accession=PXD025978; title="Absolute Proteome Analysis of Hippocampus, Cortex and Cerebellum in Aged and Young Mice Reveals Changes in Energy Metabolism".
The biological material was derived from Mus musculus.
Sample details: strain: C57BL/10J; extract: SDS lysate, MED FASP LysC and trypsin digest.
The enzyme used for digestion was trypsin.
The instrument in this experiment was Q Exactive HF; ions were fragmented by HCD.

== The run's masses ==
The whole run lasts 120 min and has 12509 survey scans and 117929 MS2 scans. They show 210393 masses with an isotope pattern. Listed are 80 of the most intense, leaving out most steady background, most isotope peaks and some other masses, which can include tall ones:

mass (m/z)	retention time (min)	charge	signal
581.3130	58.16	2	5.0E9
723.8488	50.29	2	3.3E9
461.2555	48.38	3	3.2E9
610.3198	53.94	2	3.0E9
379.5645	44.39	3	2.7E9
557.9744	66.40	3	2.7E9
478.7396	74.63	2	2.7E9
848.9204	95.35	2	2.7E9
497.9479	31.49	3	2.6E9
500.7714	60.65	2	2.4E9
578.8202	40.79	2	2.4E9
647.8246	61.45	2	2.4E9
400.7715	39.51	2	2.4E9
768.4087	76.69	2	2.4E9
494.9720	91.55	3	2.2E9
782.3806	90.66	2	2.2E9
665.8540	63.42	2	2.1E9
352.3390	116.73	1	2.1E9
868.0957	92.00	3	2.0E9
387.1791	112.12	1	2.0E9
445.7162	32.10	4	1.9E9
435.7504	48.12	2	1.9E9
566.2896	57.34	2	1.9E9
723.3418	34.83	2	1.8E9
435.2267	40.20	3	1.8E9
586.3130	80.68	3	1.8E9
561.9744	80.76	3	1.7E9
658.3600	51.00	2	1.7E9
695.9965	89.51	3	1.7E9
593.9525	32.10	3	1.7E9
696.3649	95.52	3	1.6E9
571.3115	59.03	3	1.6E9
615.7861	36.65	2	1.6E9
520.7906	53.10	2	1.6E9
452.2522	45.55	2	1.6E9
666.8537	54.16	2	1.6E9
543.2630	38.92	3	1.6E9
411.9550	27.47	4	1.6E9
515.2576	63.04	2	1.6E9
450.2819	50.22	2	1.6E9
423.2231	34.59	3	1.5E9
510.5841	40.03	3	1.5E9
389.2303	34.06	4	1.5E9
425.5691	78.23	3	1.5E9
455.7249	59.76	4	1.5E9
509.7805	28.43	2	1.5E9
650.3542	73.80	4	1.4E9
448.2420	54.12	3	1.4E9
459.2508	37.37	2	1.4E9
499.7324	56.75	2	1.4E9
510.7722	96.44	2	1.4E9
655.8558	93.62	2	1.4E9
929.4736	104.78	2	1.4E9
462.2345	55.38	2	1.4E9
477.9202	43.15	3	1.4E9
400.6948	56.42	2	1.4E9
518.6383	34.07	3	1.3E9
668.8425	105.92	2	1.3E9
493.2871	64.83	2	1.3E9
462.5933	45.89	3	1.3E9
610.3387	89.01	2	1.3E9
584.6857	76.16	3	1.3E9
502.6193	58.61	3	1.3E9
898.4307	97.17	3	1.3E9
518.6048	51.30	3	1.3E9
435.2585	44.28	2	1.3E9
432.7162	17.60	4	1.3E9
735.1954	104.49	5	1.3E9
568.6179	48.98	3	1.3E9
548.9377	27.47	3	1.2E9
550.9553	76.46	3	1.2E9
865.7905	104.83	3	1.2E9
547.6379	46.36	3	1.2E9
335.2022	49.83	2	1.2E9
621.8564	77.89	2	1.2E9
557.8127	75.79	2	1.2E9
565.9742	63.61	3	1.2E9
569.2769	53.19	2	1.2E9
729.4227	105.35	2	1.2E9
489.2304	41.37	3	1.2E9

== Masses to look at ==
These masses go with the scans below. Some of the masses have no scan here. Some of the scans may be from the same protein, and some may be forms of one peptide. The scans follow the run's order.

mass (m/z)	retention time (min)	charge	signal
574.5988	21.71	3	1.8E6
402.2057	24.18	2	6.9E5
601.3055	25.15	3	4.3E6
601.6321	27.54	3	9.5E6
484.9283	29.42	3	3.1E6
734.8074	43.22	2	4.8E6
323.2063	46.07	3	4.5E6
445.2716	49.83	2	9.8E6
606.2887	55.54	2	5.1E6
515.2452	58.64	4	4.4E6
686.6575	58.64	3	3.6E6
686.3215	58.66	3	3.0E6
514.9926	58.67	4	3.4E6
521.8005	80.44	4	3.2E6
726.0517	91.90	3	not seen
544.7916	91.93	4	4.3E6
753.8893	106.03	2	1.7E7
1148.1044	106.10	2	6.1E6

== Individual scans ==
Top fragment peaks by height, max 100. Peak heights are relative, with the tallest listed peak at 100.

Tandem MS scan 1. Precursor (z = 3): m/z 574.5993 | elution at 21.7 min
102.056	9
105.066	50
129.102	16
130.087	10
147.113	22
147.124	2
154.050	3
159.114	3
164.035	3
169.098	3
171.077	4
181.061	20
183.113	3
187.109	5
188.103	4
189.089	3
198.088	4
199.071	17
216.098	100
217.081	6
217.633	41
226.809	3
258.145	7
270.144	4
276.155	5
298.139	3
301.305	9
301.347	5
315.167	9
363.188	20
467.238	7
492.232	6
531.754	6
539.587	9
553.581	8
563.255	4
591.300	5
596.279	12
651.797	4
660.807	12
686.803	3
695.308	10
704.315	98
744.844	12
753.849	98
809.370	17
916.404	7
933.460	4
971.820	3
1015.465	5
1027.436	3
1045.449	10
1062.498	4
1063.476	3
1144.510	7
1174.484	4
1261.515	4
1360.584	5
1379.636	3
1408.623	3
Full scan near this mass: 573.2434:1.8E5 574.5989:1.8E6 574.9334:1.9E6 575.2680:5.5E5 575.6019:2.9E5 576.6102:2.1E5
Peak identities:
ion	m/z
y1 +K	147.113
y2 +E	276.155
y3 +S	363.188
y4 +E	492.232
y5 +V	591.300
y8 +GRE	933.460
y8++	467.238
y9 +E	1062.498
y9++	531.754
y10++ +E	596.279
y11++ +E	660.807
y12++ +S	704.315
y13++ +V	753.849
b2 +SQ	216.098
b3 +V	315.167
y1-H2O	129.102
y1-NH3	130.087
y2-H2O	258.145
y11-H2O++	651.797
y12-H2O++	695.308
y13-H2O++	744.844
y14-NH3++	809.370
b2-H2O	198.088
b2-NH3	199.071
b3-NH3	298.139
a2	188.103
internal-VS-CO	159.114
internal-VS-H2O	169.098
internal-VS	187.109
internal-SE-CO	189.089
internal-SE	217.081
E immonium	102.056
Peptide: SQVSEEEGREVESEK
Posterior probability: 99%
Source protein: Protein 4.1 (Epb41, P48193)

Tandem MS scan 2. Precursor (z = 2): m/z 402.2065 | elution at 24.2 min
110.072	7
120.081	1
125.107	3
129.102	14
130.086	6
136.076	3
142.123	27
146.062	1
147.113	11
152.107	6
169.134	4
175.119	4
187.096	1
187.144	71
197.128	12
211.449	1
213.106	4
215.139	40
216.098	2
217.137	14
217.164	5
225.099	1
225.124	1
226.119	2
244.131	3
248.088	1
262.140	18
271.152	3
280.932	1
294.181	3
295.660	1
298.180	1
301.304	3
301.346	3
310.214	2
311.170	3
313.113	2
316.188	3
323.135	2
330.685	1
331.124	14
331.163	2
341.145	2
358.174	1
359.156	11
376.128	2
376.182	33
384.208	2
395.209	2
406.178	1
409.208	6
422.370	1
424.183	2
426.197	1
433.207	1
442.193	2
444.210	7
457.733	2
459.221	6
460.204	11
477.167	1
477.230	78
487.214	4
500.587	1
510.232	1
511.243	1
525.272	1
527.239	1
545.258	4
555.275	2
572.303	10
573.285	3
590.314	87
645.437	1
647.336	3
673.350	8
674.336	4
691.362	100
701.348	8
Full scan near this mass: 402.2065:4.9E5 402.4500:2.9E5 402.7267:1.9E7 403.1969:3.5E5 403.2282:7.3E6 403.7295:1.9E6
Peak identities:
ion	m/z
y1 +K	147.113
y2 +F	294.181
y3 +D	409.208
b2 +HS	225.099
b4 +GI	395.209
b5 +D	510.232
y1-H2O	129.102
y1-NH3	130.086
H immonium	110.072
F immonium	120.081
Peptide: HSGIDFK
Posterior probability: 25%
Next best: another sequence or form (75%)
Source protein: Scaffold protein ILK (Ilk, O55222), if the peptide is right

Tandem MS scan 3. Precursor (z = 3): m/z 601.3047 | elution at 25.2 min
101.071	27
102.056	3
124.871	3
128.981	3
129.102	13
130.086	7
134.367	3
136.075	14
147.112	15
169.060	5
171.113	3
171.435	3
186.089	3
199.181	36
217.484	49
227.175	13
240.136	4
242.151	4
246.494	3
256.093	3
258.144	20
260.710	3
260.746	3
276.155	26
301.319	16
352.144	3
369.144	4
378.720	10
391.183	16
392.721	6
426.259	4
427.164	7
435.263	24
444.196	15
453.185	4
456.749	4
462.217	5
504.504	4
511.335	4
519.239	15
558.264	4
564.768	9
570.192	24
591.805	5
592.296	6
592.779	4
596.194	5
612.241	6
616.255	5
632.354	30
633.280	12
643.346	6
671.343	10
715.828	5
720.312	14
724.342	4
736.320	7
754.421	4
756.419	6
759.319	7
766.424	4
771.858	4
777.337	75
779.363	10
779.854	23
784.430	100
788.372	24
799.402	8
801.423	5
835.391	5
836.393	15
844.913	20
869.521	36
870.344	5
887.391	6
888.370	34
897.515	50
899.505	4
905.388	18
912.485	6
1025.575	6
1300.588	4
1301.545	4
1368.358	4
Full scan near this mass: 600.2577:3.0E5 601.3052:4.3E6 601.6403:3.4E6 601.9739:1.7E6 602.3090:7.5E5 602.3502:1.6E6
Peak identities:
ion	m/z
y1 +K	147.112
y2 +E	276.155
y3 +D	391.183
y4 +A	462.217
y5 +G	519.239
y6 +N	633.280
y7 +S	720.312
y8 +G	777.337
y9 +Q	905.388
y14++	724.342
y15++ +Q	788.372
y16++ +L	844.913
b2 +IL	227.175
b4 +QR	511.335
b7 +ESG	784.430
b7++	392.721
b8 +I	897.515
b9 +Q	1025.575
y1-H2O	129.102
y1-NH3	130.086
y2-H2O	258.144
y6-NH3	616.255
y7-NH3++	352.144
y8-H2O	759.319
y9-H2O	887.391
y9-NH3	888.370
y9-H2O++	444.196
y14-NH3++	715.828
y15-H2O++	779.363
y15-NH3++	779.854
y16-NH3++	836.393
b7-H2O	766.424
a2	199.181
a8	869.521
internal-GI	171.113
internal-LQ	242.151
Q immonium	101.071
E immonium	102.056
Peptide: ILQRESGIQGSNGADEK
Posterior probability: 99%
Source protein: Zinc transporter ZIP12 (Slc39a12, Q5FWH7)

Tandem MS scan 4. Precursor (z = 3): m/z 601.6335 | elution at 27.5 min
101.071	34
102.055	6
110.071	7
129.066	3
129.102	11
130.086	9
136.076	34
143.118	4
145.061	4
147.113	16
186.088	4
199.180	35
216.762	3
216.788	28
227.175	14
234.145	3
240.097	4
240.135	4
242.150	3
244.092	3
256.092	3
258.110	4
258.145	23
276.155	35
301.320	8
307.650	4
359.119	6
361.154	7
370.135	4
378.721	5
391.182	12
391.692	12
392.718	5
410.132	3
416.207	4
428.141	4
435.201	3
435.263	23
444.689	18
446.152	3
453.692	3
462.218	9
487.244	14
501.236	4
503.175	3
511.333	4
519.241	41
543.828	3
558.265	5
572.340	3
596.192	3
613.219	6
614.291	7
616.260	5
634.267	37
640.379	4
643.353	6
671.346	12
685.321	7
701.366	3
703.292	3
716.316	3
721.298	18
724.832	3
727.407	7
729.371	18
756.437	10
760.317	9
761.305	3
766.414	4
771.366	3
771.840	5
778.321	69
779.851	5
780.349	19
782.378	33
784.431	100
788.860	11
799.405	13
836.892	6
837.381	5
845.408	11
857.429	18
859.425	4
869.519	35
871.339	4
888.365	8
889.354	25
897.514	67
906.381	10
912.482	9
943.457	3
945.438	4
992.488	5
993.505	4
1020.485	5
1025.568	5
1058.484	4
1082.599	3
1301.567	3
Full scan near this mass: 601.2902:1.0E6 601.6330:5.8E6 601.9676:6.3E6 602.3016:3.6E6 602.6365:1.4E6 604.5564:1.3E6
Compared with scan 3, this peptide measures about 0.99 Da heavier. Shared peaks include that scan's b7++, b8, b9, y1, y2, y3, y4 and y5. Shifted by that mass, divided by the ion's charge: that scan's y6 to 634.267, y7 to 721.298, y8 to 778.321, y9 to 906.381, y14++ to 724.832.
Peak identities:
ion	m/z
y1 +K	147.113
y2 +E	276.155
y3 +D	391.182
y4 +A	462.218
y5 +G	519.241
y6 +N[Deamidated]	634.267
y7 +S	721.298
y7++	361.154
y8 +G	778.321
y9 +Q	906.381
y9++	453.692
y14++	724.832
y15++ +Q	788.860
y16++ +L	845.408
b2 +IL	227.175
b4 +QR	511.333
b5 +E	640.379
b6 +S	727.407
b7 +G	784.431
b7++	392.718
b8 +I	897.514
b9 +Q	1025.568
b10 +G	1082.599
b13++ +SN[Deamidated]G	671.346
y1-H2O	129.102
y1-NH3	130.086
y2-H2O	258.145
y5-H2O	501.236
y6-H2O	616.260
y7-H2O	703.292
y8-H2O	760.317
y8-NH3	761.305
y9-H2O	888.365
y9-NH3	889.354
y9-H2O++	444.689
y11-H2O	1058.484
y14-NH3++	716.316
y15-H2O++	779.851
y15-NH3++	780.349
y16-NH3++	836.892
b7-H2O	766.414
a2	199.180
a7	756.437
a8	869.519
internal-GA	129.066
internal-SG	145.061
internal-QG	186.088
internal-LQ	242.150
internal-N[Deamidated]GA	244.092
internal-N[Deamidated]GAD	359.119
Q immonium	101.071
E immonium	102.055
Peptide: ILQRESGIQGSN[Deamidated]GADEK
Posterior probability: 99%
Source protein: Zinc transporter ZIP12 (Slc39a12, Q5FWH7)

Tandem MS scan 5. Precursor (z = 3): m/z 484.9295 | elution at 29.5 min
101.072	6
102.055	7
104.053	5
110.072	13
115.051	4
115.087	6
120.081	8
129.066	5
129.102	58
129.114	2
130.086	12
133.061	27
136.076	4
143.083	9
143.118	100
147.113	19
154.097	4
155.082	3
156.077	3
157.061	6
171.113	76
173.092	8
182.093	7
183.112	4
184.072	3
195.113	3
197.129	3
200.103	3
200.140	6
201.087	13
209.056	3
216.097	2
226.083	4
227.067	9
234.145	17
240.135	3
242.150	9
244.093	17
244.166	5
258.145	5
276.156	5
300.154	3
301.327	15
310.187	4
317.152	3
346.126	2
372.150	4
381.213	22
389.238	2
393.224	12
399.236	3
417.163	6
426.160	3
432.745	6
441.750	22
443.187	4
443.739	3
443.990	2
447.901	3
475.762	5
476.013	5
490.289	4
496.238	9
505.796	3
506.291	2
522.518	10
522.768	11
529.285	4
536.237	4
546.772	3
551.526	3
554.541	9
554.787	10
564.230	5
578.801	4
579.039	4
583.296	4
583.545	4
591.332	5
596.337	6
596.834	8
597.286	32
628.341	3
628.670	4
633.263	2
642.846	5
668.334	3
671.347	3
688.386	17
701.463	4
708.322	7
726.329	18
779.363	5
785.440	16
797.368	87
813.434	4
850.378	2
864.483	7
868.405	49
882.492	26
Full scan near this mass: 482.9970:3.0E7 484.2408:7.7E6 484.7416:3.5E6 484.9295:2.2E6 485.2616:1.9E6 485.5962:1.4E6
Peak identities:
ion	m/z
y1 +K	147.113
y2 +E	276.156
y3 +L	389.238
y4 +T	490.289
y5 +T	591.332
y6 +P	688.386
y7 +P	785.440
y7++	393.224
y8 +P	882.492
y8++	441.750
y9++ +K	505.796
b2 +DQ	244.093
b3 +Q	372.150
b4 +A	443.187
b6 +KP	668.334
y1-H2O	129.102
y1-NH3	130.086
y2-H2O	258.145
y8-H2O	864.483
y8-H2O++	432.745
y11-H2O++	596.337
y11-NH3++	596.834
b2-H2O	226.083
b2-NH3	227.067
b4-NH3	426.160
a2	216.097
internal-PTT	300.154
Q immonium	101.072
E immonium	102.055
Peptide: DQQAKPPPTTLEK
Posterior probability: 99%
Source protein: Zinc transporter ZIP12 (Slc39a12, Q5FWH7)

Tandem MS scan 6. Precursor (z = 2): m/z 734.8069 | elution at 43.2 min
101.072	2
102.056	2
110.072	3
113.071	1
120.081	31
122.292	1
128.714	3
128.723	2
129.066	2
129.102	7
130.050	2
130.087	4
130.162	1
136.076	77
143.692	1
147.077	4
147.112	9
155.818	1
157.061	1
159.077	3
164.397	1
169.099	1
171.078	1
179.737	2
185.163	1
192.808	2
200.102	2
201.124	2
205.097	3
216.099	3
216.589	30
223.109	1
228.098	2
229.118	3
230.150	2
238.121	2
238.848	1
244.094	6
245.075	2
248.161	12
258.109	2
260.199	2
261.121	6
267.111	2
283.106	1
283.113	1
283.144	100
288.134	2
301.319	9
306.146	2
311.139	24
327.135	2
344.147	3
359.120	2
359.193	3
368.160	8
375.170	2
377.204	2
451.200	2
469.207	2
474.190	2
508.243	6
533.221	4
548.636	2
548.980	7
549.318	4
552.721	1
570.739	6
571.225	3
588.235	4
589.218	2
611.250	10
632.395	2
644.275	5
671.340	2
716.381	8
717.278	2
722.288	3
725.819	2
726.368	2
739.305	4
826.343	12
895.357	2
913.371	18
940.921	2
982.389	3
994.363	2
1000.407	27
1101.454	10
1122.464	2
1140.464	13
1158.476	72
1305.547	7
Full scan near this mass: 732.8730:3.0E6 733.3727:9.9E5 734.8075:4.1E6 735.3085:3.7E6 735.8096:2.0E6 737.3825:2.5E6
Peak identities:
ion	m/z
y1 +K	147.112
y2 +T	248.161
y3 +E	377.204
y4 +M	508.243
y5 +C	611.250
y6 +Q	739.305
y7 +S	826.343
y8 +S	913.371
y9 +S	1000.407
y10 +T	1101.454
y11 +G	1158.476
y12 +F	1305.547
b2 +YF	311.139
b3 +G	368.160
b4 +T	469.207
y1-H2O	129.102
y1-NH3	130.087
y2-H2O	230.150
y3-H2O	359.193
y6-NH3	722.288
y8-H2O	895.357
y9-H2O	982.389
y11-H2O	1140.464
y11-H2O++	570.739
y11-NH3++	571.225
y12-H2O++	644.275
b4-H2O	451.200
a2	283.144
internal-GT	159.077
internal-FG	205.097
internal-SQ	216.099
internal-FGT-H2O	288.134
internal-FGT	306.146
Q immonium	101.072
E immonium	102.056
F immonium	120.081
Y immonium	136.076
Peptide: YFGTSSSQCMETK
Posterior probability: 99%
Source protein: Zinc transporter ZIP12 (Slc39a12, Q5FWH7)

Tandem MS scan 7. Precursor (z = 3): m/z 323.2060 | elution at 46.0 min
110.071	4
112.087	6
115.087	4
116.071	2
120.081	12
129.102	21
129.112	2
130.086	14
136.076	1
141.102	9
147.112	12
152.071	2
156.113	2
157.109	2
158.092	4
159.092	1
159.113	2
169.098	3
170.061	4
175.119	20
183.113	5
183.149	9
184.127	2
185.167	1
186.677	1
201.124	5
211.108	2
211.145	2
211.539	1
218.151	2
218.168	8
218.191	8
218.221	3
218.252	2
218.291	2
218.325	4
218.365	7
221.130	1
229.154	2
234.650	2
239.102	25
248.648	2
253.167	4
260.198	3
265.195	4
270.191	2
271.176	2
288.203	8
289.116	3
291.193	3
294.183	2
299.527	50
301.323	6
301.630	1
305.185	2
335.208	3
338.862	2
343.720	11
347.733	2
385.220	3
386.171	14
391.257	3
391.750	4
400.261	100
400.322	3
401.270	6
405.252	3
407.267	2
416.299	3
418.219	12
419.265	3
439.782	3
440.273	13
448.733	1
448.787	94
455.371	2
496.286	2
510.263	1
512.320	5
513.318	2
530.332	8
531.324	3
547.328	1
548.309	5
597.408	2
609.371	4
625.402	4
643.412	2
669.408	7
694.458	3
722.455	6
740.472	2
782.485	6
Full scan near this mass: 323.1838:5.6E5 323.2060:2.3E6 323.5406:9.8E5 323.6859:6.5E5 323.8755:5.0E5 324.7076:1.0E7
Peak identities:
ion	m/z
y1 +R	175.119
y2 +L	288.203
y4 +EL	530.332
y5++ +R	343.720
y6++ +L	400.261
y7++ +P	448.787
y7+++	299.527
b2 +AP	169.098
y1-H2O	157.109
y1-NH3	158.092
y2-H2O	270.191
y2-NH3	271.176
y4-H2O	512.320
y5-NH3	669.408
y5-NH3++	335.208
y6-NH3	782.485
y6-H2O++	391.257
y6-NH3++	391.750
y7-H2O++	439.782
y7-NH3++	440.273
a2	141.102
internal-PL-CO	183.149
internal-PL	211.145
internal-PLRE	496.286
internal-PLREL	609.371
internal-PLRELL	722.455
R-NH3 immonium	112.087
R immonium	129.112
Peptide: APLRELLR
Posterior probability: 99%
Source protein: Scaffold protein ILK (Ilk, O55222)

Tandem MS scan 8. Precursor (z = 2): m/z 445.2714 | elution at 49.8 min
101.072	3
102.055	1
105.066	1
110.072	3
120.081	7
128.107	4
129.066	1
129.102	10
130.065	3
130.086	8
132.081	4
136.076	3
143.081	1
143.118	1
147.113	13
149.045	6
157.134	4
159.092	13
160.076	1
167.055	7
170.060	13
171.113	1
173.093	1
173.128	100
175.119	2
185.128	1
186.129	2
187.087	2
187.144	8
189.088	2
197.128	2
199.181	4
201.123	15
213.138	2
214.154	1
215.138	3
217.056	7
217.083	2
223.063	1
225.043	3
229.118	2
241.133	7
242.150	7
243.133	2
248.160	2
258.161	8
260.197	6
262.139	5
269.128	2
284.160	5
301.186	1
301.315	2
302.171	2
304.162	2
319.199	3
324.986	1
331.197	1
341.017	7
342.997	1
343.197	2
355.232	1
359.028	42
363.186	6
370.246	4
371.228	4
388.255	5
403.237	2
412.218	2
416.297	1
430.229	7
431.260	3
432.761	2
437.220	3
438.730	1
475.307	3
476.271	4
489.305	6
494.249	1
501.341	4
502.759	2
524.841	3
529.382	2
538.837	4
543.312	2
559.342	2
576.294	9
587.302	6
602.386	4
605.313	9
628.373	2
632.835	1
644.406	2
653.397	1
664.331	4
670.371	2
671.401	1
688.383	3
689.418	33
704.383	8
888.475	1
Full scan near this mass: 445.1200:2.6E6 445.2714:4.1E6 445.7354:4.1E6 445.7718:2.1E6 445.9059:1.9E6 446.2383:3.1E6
Peak identities:
ion	m/z
y1 +K	147.113
y2 +L	260.197
y3 +Q	388.255
y4 +I	501.341
y5 +T	602.386
y6 +S	689.418
b2 +SI	201.123
y1-H2O	129.102
y1-NH3	130.086
y3-H2O	370.246
y3-NH3	371.228
a2	173.128
internal-IST-H2O	284.160
internal-IST	302.171
internal-TIQ	343.197
internal-IQL	355.232
internal-STIQ	430.229
Q immonium	101.072
Peptide: SISTIQLK
Posterior probability: 99%
Source protein: Zinc transporter ZIP12 (Slc39a12, Q5FWH7)
Another precursor seems to contribute: WVELTDK (2+), giving y2 262.139, y3 363.186, y4 476.271, y5 605.313, y6 704.383

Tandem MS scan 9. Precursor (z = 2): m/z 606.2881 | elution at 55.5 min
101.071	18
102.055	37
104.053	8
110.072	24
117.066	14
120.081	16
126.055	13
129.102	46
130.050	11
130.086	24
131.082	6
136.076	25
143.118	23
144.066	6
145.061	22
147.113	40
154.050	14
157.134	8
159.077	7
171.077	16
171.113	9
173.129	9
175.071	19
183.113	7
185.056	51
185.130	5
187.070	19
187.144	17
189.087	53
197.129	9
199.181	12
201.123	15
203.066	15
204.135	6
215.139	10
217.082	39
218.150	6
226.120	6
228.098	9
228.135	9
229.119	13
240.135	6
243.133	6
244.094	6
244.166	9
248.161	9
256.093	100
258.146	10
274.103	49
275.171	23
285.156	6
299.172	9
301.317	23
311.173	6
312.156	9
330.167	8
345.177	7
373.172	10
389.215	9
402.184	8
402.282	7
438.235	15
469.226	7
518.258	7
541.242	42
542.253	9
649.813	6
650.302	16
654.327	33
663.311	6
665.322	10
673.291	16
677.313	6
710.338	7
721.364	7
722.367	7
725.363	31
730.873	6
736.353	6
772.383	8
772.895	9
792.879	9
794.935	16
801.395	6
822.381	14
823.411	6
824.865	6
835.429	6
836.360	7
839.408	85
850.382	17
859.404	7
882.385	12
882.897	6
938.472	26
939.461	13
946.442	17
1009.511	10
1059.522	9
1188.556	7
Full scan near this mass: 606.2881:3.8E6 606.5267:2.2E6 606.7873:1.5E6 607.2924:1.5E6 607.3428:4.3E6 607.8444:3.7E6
Peak identities:
ion	m/z
y1 +K	147.113
y2 +A	218.150
y3 +G	275.171
y4 +Y	438.235
y5 +C	541.242
y6 +I	654.327
y7 +A	725.363
y8 +N	839.408
y9 +V	938.472
y10 +A	1009.511
b2 +DS	203.066
b3 +A	274.103
b4 +V	373.172
y1-H2O	129.102
y1-NH3	130.086
y2-NH3	201.123
y3-NH3	258.146
y8-NH3	822.381
b2-H2O	185.056
b3-H2O	256.093
a2	175.071
a4	345.177
internal-SA-CO	131.082
internal-AV-CO	143.118
internal-AI-CO	157.134
internal-SA	159.077
internal-AV	171.113
internal-AI	185.130
internal-AVN	285.156
internal-NAI	299.172
Y immonium	136.076
Peptide: DSAVNAICYGAK
Posterior probability: 99%
Source protein: H/ACA ribonucleoprotein complex subunit DKC1 (Dkc1, Q9ESX5)

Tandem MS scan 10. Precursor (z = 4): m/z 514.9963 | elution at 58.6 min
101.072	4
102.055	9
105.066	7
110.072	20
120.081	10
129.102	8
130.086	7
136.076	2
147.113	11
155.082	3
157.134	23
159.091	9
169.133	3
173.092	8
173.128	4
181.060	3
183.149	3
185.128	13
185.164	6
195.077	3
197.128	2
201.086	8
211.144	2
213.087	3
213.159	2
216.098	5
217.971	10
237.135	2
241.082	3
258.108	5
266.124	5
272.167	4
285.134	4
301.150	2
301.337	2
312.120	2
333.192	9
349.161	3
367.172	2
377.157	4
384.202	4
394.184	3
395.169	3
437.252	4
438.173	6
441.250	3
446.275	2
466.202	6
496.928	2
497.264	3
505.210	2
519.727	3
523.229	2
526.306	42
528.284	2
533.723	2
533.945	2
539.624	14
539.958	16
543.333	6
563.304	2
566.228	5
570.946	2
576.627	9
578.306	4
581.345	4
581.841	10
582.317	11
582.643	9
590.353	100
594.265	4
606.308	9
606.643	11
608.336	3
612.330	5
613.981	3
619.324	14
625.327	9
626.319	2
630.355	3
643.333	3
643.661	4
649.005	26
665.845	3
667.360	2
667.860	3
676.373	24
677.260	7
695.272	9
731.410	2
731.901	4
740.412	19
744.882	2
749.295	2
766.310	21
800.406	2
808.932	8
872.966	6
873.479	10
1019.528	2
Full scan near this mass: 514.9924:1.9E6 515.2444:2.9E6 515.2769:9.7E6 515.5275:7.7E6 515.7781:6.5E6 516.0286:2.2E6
Peak identities:
ion	m/z
y1 +K	147.113
y2 +W	333.192
y3 +I	446.275
y4 +P	543.333
y4++	272.167
y5 +S	630.355
b2 +QE	258.108
y1-H2O	129.102
y1-NH3	130.086
y4-NH3	526.306
y6-H2O	740.412
b2-NH3	241.082
b3-NH3	312.120
b9-NH3++	533.723
b13-NH3++	749.295
a1	101.072
a3	301.150
E immonium	102.055
H immonium	110.072
F immonium	120.081
W immonium	159.091
Peptide: QEAEFGHFHESQSPIWK
Posterior probability: 90%
Source protein: Zinc transporter ZIP12 (Slc39a12, Q5FWH7)

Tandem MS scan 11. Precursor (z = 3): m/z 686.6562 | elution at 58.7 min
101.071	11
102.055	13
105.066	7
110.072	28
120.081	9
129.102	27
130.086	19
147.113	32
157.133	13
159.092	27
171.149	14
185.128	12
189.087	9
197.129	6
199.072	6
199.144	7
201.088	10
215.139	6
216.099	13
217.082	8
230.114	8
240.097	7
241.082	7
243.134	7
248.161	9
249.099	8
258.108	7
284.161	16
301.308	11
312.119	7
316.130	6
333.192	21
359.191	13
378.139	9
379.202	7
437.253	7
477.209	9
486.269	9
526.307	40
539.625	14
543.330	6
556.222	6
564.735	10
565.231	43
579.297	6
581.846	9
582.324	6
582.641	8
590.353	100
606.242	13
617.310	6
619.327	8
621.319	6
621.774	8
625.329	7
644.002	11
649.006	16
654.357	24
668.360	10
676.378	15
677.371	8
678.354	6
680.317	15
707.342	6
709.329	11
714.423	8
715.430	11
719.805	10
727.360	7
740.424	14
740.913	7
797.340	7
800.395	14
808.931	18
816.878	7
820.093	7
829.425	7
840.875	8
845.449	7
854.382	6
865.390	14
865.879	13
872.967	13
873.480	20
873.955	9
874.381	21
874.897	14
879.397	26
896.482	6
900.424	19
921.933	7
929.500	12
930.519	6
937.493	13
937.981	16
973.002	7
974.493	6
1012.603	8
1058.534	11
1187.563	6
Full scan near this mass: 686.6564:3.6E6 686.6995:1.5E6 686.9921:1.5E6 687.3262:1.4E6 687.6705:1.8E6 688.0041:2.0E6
Peak identities:
ion	m/z
y1 +K	147.113
y2 +W	333.192
y4 +PI	543.330
y7 +SQS	845.449
y8 +E	974.493
y13++	800.395
y15++ +AE	900.424
b2 +QE	258.108
y1-H2O	129.102
y1-NH3	130.086
y4-NH3	526.307
b2-H2O	240.097
b2-NH3	241.082
b3-NH3	312.119
b14-H2O++	797.340
a1	101.071
a2	230.114
parent-H2O+++	680.317
E immonium	102.055
H immonium	110.072
F immonium	120.081
W immonium	159.092
Peptide: QEAEFGHFHESQSPIWK selected as M+1
Posterior probability: 90%
Source protein: Zinc transporter ZIP12 (Slc39a12, Q5FWH7)

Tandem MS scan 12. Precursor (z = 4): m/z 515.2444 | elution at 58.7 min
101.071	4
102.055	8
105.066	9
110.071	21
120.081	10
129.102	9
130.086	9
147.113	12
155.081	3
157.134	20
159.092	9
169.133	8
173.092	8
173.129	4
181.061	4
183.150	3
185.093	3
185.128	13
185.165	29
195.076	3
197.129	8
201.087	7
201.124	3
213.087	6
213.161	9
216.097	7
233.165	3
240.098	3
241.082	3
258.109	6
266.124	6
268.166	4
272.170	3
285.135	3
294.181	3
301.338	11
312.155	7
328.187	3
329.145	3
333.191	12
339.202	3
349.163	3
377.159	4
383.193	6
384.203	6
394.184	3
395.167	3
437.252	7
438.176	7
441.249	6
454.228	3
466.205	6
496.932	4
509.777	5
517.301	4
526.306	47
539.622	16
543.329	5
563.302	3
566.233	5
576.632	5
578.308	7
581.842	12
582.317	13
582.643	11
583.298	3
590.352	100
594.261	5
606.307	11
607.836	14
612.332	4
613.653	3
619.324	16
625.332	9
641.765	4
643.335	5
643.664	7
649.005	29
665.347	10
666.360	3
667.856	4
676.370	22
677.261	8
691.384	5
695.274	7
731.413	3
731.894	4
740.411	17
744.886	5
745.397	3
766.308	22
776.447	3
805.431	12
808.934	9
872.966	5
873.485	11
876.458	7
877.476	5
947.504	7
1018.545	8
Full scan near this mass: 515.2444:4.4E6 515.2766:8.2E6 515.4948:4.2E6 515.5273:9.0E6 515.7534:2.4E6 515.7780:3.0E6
Peak identities:
ion	m/z
y1 +K	147.113
y2 +W	333.191
y4 +PI	543.329
y4++	272.170
b2 +QE	258.109
b3 +A	329.145
y1-H2O	129.102
y1-NH3	130.086
y4-NH3	526.306
y6-H2O	740.411
b2-H2O	240.098
b2-NH3	241.082
b11-NH3++	641.765
a1	101.071
E immonium	102.055
H immonium	110.071
F immonium	120.081
W immonium	159.092
Peptide: QEAEFGHFHESQSPIWK selected as M+1
Posterior probability: 75%
Next best: another sequence or form (25%)
Source protein: Zinc transporter ZIP12 (Slc39a12, Q5FWH7), if the peptide is right

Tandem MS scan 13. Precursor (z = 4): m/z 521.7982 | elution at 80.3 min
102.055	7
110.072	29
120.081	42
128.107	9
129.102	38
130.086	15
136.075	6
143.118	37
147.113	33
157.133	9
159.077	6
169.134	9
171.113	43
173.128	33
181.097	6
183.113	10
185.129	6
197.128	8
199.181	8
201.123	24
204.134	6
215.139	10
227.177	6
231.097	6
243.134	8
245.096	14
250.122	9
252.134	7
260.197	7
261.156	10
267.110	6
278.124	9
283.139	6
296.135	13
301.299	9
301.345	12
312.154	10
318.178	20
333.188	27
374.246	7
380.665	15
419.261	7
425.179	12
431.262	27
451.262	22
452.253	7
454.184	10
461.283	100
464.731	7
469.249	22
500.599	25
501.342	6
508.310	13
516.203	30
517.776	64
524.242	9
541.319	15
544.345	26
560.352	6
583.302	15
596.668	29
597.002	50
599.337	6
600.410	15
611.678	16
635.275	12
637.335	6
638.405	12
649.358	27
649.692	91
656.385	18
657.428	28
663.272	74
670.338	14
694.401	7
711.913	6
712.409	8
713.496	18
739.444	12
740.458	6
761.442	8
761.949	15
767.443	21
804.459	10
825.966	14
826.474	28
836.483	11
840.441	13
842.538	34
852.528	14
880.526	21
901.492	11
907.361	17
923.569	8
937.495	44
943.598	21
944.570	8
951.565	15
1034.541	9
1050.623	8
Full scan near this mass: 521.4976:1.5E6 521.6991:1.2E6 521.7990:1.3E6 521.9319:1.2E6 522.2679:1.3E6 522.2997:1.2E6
Peak identities:
ion	m/z
y1 +K	147.113
y2 +C	250.122
y5 +PHV	583.302
y6 +S	670.338
y8 +GI	840.441
y9 +P	937.495
y9++	469.249
y10 +P	1034.541
y10++	517.776
b2 +VA	171.113
b7	739.444
b10 +PTI	1050.623
y1-H2O	129.102
y1-NH3	130.086
b5-H2O	452.253
a2	143.118
internal-PPG	252.134
E immonium	102.055
H immonium	110.072
Peptide: VALEGLRPTIPPGISPHVCK
Posterior probability: 99%
Source protein: Scaffold protein ILK (Ilk, O55222)
Another precursor seems to contribute: SAHEVILDFIRSRPPLNPVSARK (5+), giving b2 159.077, b3 296.135, b4 425.179, y4 461.283, y5 560.352

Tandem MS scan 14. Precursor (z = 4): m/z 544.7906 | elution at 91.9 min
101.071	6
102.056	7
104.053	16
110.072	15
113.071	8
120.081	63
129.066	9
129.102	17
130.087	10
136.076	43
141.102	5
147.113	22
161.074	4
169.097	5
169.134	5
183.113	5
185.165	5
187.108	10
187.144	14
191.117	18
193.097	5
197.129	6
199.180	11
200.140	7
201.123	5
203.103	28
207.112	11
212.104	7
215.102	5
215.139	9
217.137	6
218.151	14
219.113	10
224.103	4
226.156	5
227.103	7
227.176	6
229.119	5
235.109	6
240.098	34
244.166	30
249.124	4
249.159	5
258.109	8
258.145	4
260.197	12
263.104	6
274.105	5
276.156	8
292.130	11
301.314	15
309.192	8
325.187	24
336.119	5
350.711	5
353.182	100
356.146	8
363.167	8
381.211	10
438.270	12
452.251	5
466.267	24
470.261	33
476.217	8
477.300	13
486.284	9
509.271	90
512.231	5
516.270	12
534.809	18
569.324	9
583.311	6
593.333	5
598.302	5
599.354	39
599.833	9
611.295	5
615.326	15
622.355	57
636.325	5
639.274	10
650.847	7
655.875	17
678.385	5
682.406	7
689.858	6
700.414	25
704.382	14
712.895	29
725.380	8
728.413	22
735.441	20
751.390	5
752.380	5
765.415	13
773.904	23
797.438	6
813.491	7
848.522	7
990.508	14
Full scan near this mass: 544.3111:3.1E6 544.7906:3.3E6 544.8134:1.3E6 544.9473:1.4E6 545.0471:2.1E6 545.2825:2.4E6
Peak identities:
ion	m/z
y1 +K	147.113
y2 +L	260.197
y8++	477.300
y9++ +D	534.809
y11++ +LE	655.875
y12++ +N	712.895
b2 +AF	219.113
b4 +EQ	476.217
b5 +Y	639.274
y1-H2O	129.102
y1-NH3	130.087
y12-NH3++	704.382
a2	191.117
internal-LNLE	470.261
Q immonium	101.071
E immonium	102.056
H immonium	110.072
F immonium	120.081
Y immonium	136.076
Peptide: AFEQYLNLEDSRLLSHLK
Posterior probability: 99%
Source protein: TBC1 domain family member 7 (Tbc1d7, Q9D0K0)

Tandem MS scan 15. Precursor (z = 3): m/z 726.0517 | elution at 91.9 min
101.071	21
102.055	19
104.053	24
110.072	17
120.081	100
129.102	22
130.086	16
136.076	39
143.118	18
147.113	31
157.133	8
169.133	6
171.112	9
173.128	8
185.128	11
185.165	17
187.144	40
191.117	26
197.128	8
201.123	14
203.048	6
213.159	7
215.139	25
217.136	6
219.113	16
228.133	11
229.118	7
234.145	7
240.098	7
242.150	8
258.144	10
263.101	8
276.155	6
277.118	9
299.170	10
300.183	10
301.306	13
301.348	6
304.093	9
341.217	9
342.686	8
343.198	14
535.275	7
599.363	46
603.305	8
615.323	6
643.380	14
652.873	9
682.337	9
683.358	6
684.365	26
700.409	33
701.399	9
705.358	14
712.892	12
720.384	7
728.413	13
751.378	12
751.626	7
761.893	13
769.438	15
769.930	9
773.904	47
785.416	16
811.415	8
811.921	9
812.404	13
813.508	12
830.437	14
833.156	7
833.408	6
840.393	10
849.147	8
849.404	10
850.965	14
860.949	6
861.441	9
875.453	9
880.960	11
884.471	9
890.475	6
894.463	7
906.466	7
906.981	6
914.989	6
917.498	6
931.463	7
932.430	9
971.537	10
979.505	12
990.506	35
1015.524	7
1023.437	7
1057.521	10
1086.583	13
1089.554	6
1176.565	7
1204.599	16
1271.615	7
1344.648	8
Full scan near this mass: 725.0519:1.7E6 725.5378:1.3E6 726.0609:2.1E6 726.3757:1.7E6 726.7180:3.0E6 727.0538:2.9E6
The same neutral mass as scan 14, in a different charge state and at about the same time. The peaks in common include that scan's b2, y1 and y12++.
Peak identities:
ion	m/z
y1 +K	147.113
y12++	712.892
y13++ +L	769.438
y14++ +Y	850.965
y15++ +Q	914.989
b2 +AF	219.113
b8	979.505
b17++	1015.524
y1-H2O	129.102
y1-NH3	130.086
a2	191.117
parent-NH3+++	720.384
internal-LNL	341.217
Q immonium	101.071
E immonium	102.055
H immonium	110.072
F immonium	120.081
Y immonium	136.076
Peptide: AFEQYLNLEDSRLLSHLK
Posterior probability: 90%
Source protein: TBC1 domain family member 7 (Tbc1d7, Q9D0K0)

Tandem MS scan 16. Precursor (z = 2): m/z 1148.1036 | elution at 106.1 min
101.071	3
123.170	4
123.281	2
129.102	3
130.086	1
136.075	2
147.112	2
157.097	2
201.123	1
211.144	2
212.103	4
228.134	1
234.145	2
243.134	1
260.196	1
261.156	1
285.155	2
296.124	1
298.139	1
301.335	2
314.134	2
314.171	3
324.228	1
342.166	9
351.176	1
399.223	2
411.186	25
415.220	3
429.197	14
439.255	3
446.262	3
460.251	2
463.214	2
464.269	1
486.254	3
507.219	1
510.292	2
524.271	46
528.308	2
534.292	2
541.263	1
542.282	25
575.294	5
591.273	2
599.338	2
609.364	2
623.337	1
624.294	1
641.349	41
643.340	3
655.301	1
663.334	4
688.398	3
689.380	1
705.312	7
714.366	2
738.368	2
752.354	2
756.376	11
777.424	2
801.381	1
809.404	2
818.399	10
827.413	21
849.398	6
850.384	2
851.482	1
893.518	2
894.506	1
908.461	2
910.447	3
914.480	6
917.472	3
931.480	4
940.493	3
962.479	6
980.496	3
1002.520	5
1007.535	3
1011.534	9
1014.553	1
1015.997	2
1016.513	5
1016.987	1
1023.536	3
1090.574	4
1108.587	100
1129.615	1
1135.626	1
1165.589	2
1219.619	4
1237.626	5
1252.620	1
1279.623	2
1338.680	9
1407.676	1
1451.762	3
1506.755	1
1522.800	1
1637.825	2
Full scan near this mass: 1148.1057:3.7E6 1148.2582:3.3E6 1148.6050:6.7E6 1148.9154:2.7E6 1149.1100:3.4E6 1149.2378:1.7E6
Peak identities: -
Peptide: unassigned
A peptide near this m/z would explain some peaks: VHNILAEMVMGGMVLETNMNEIVTQIDAQNK (3+), giving y1 147.112, y2 261.156, b3 351.176, y4 460.251, b7 777.424, b8 908.461, y8 917.472, b9 1007.535, y10 1129.615, b12 1252.620

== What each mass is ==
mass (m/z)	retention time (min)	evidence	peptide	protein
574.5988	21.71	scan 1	SQVSEEEGREVESEK	Epb41
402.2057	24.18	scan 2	HSGIDFK (only a guess)	Ilk, if the peptide is right
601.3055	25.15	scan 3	ILQRESGIQGSNGADEK	Slc39a12
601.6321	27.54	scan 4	ILQRESGIQGSN[Deamidated]GADEK	Slc39a12
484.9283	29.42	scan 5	DQQAKPPPTTLEK	Slc39a12
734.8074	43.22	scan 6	YFGTSSSQCMETK	Slc39a12
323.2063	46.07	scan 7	APLRELLR	Ilk
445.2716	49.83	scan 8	SISTIQLK	Slc39a12
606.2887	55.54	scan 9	DSAVNAICYGAK	Dkc1
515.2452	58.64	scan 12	QEAEFGHFHESQSPIWK selected as M+1 (uncertain)	Slc39a12, if the peptide is right
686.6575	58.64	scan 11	QEAEFGHFHESQSPIWK selected as M+1	Slc39a12
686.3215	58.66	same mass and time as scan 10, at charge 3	QEAEFGHFHESQSPIWK	Slc39a12
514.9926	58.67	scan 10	QEAEFGHFHESQSPIWK	Slc39a12
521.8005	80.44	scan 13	VALEGLRPTIPPGISPHVCK	Ilk
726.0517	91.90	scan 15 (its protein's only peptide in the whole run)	AFEQYLNLEDSRLLSHLK	Tbc1d7 (rests on one peptide)
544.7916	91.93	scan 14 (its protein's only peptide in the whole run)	AFEQYLNLEDSRLLSHLK	Tbc1d7 (rests on one peptide)
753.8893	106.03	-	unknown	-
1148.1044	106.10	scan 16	unknown	-

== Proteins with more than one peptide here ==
- Scans 3, 4, 5, 6, 8, 10 and 11: 5 peptides of Zinc transporter ZIP12 (Slc39a12, Q5FWH7). These scans cover residues 173-202, 354-366, 430-446 and 503-510 of its 689 residues. Scan 12 may belong here too.
- Scans 7 and 13: 2 peptides of Scaffold protein ILK (Ilk, O55222). These scans cover residues 142-149 and 404-423 of its 452 residues. Scan 2 may belong here too.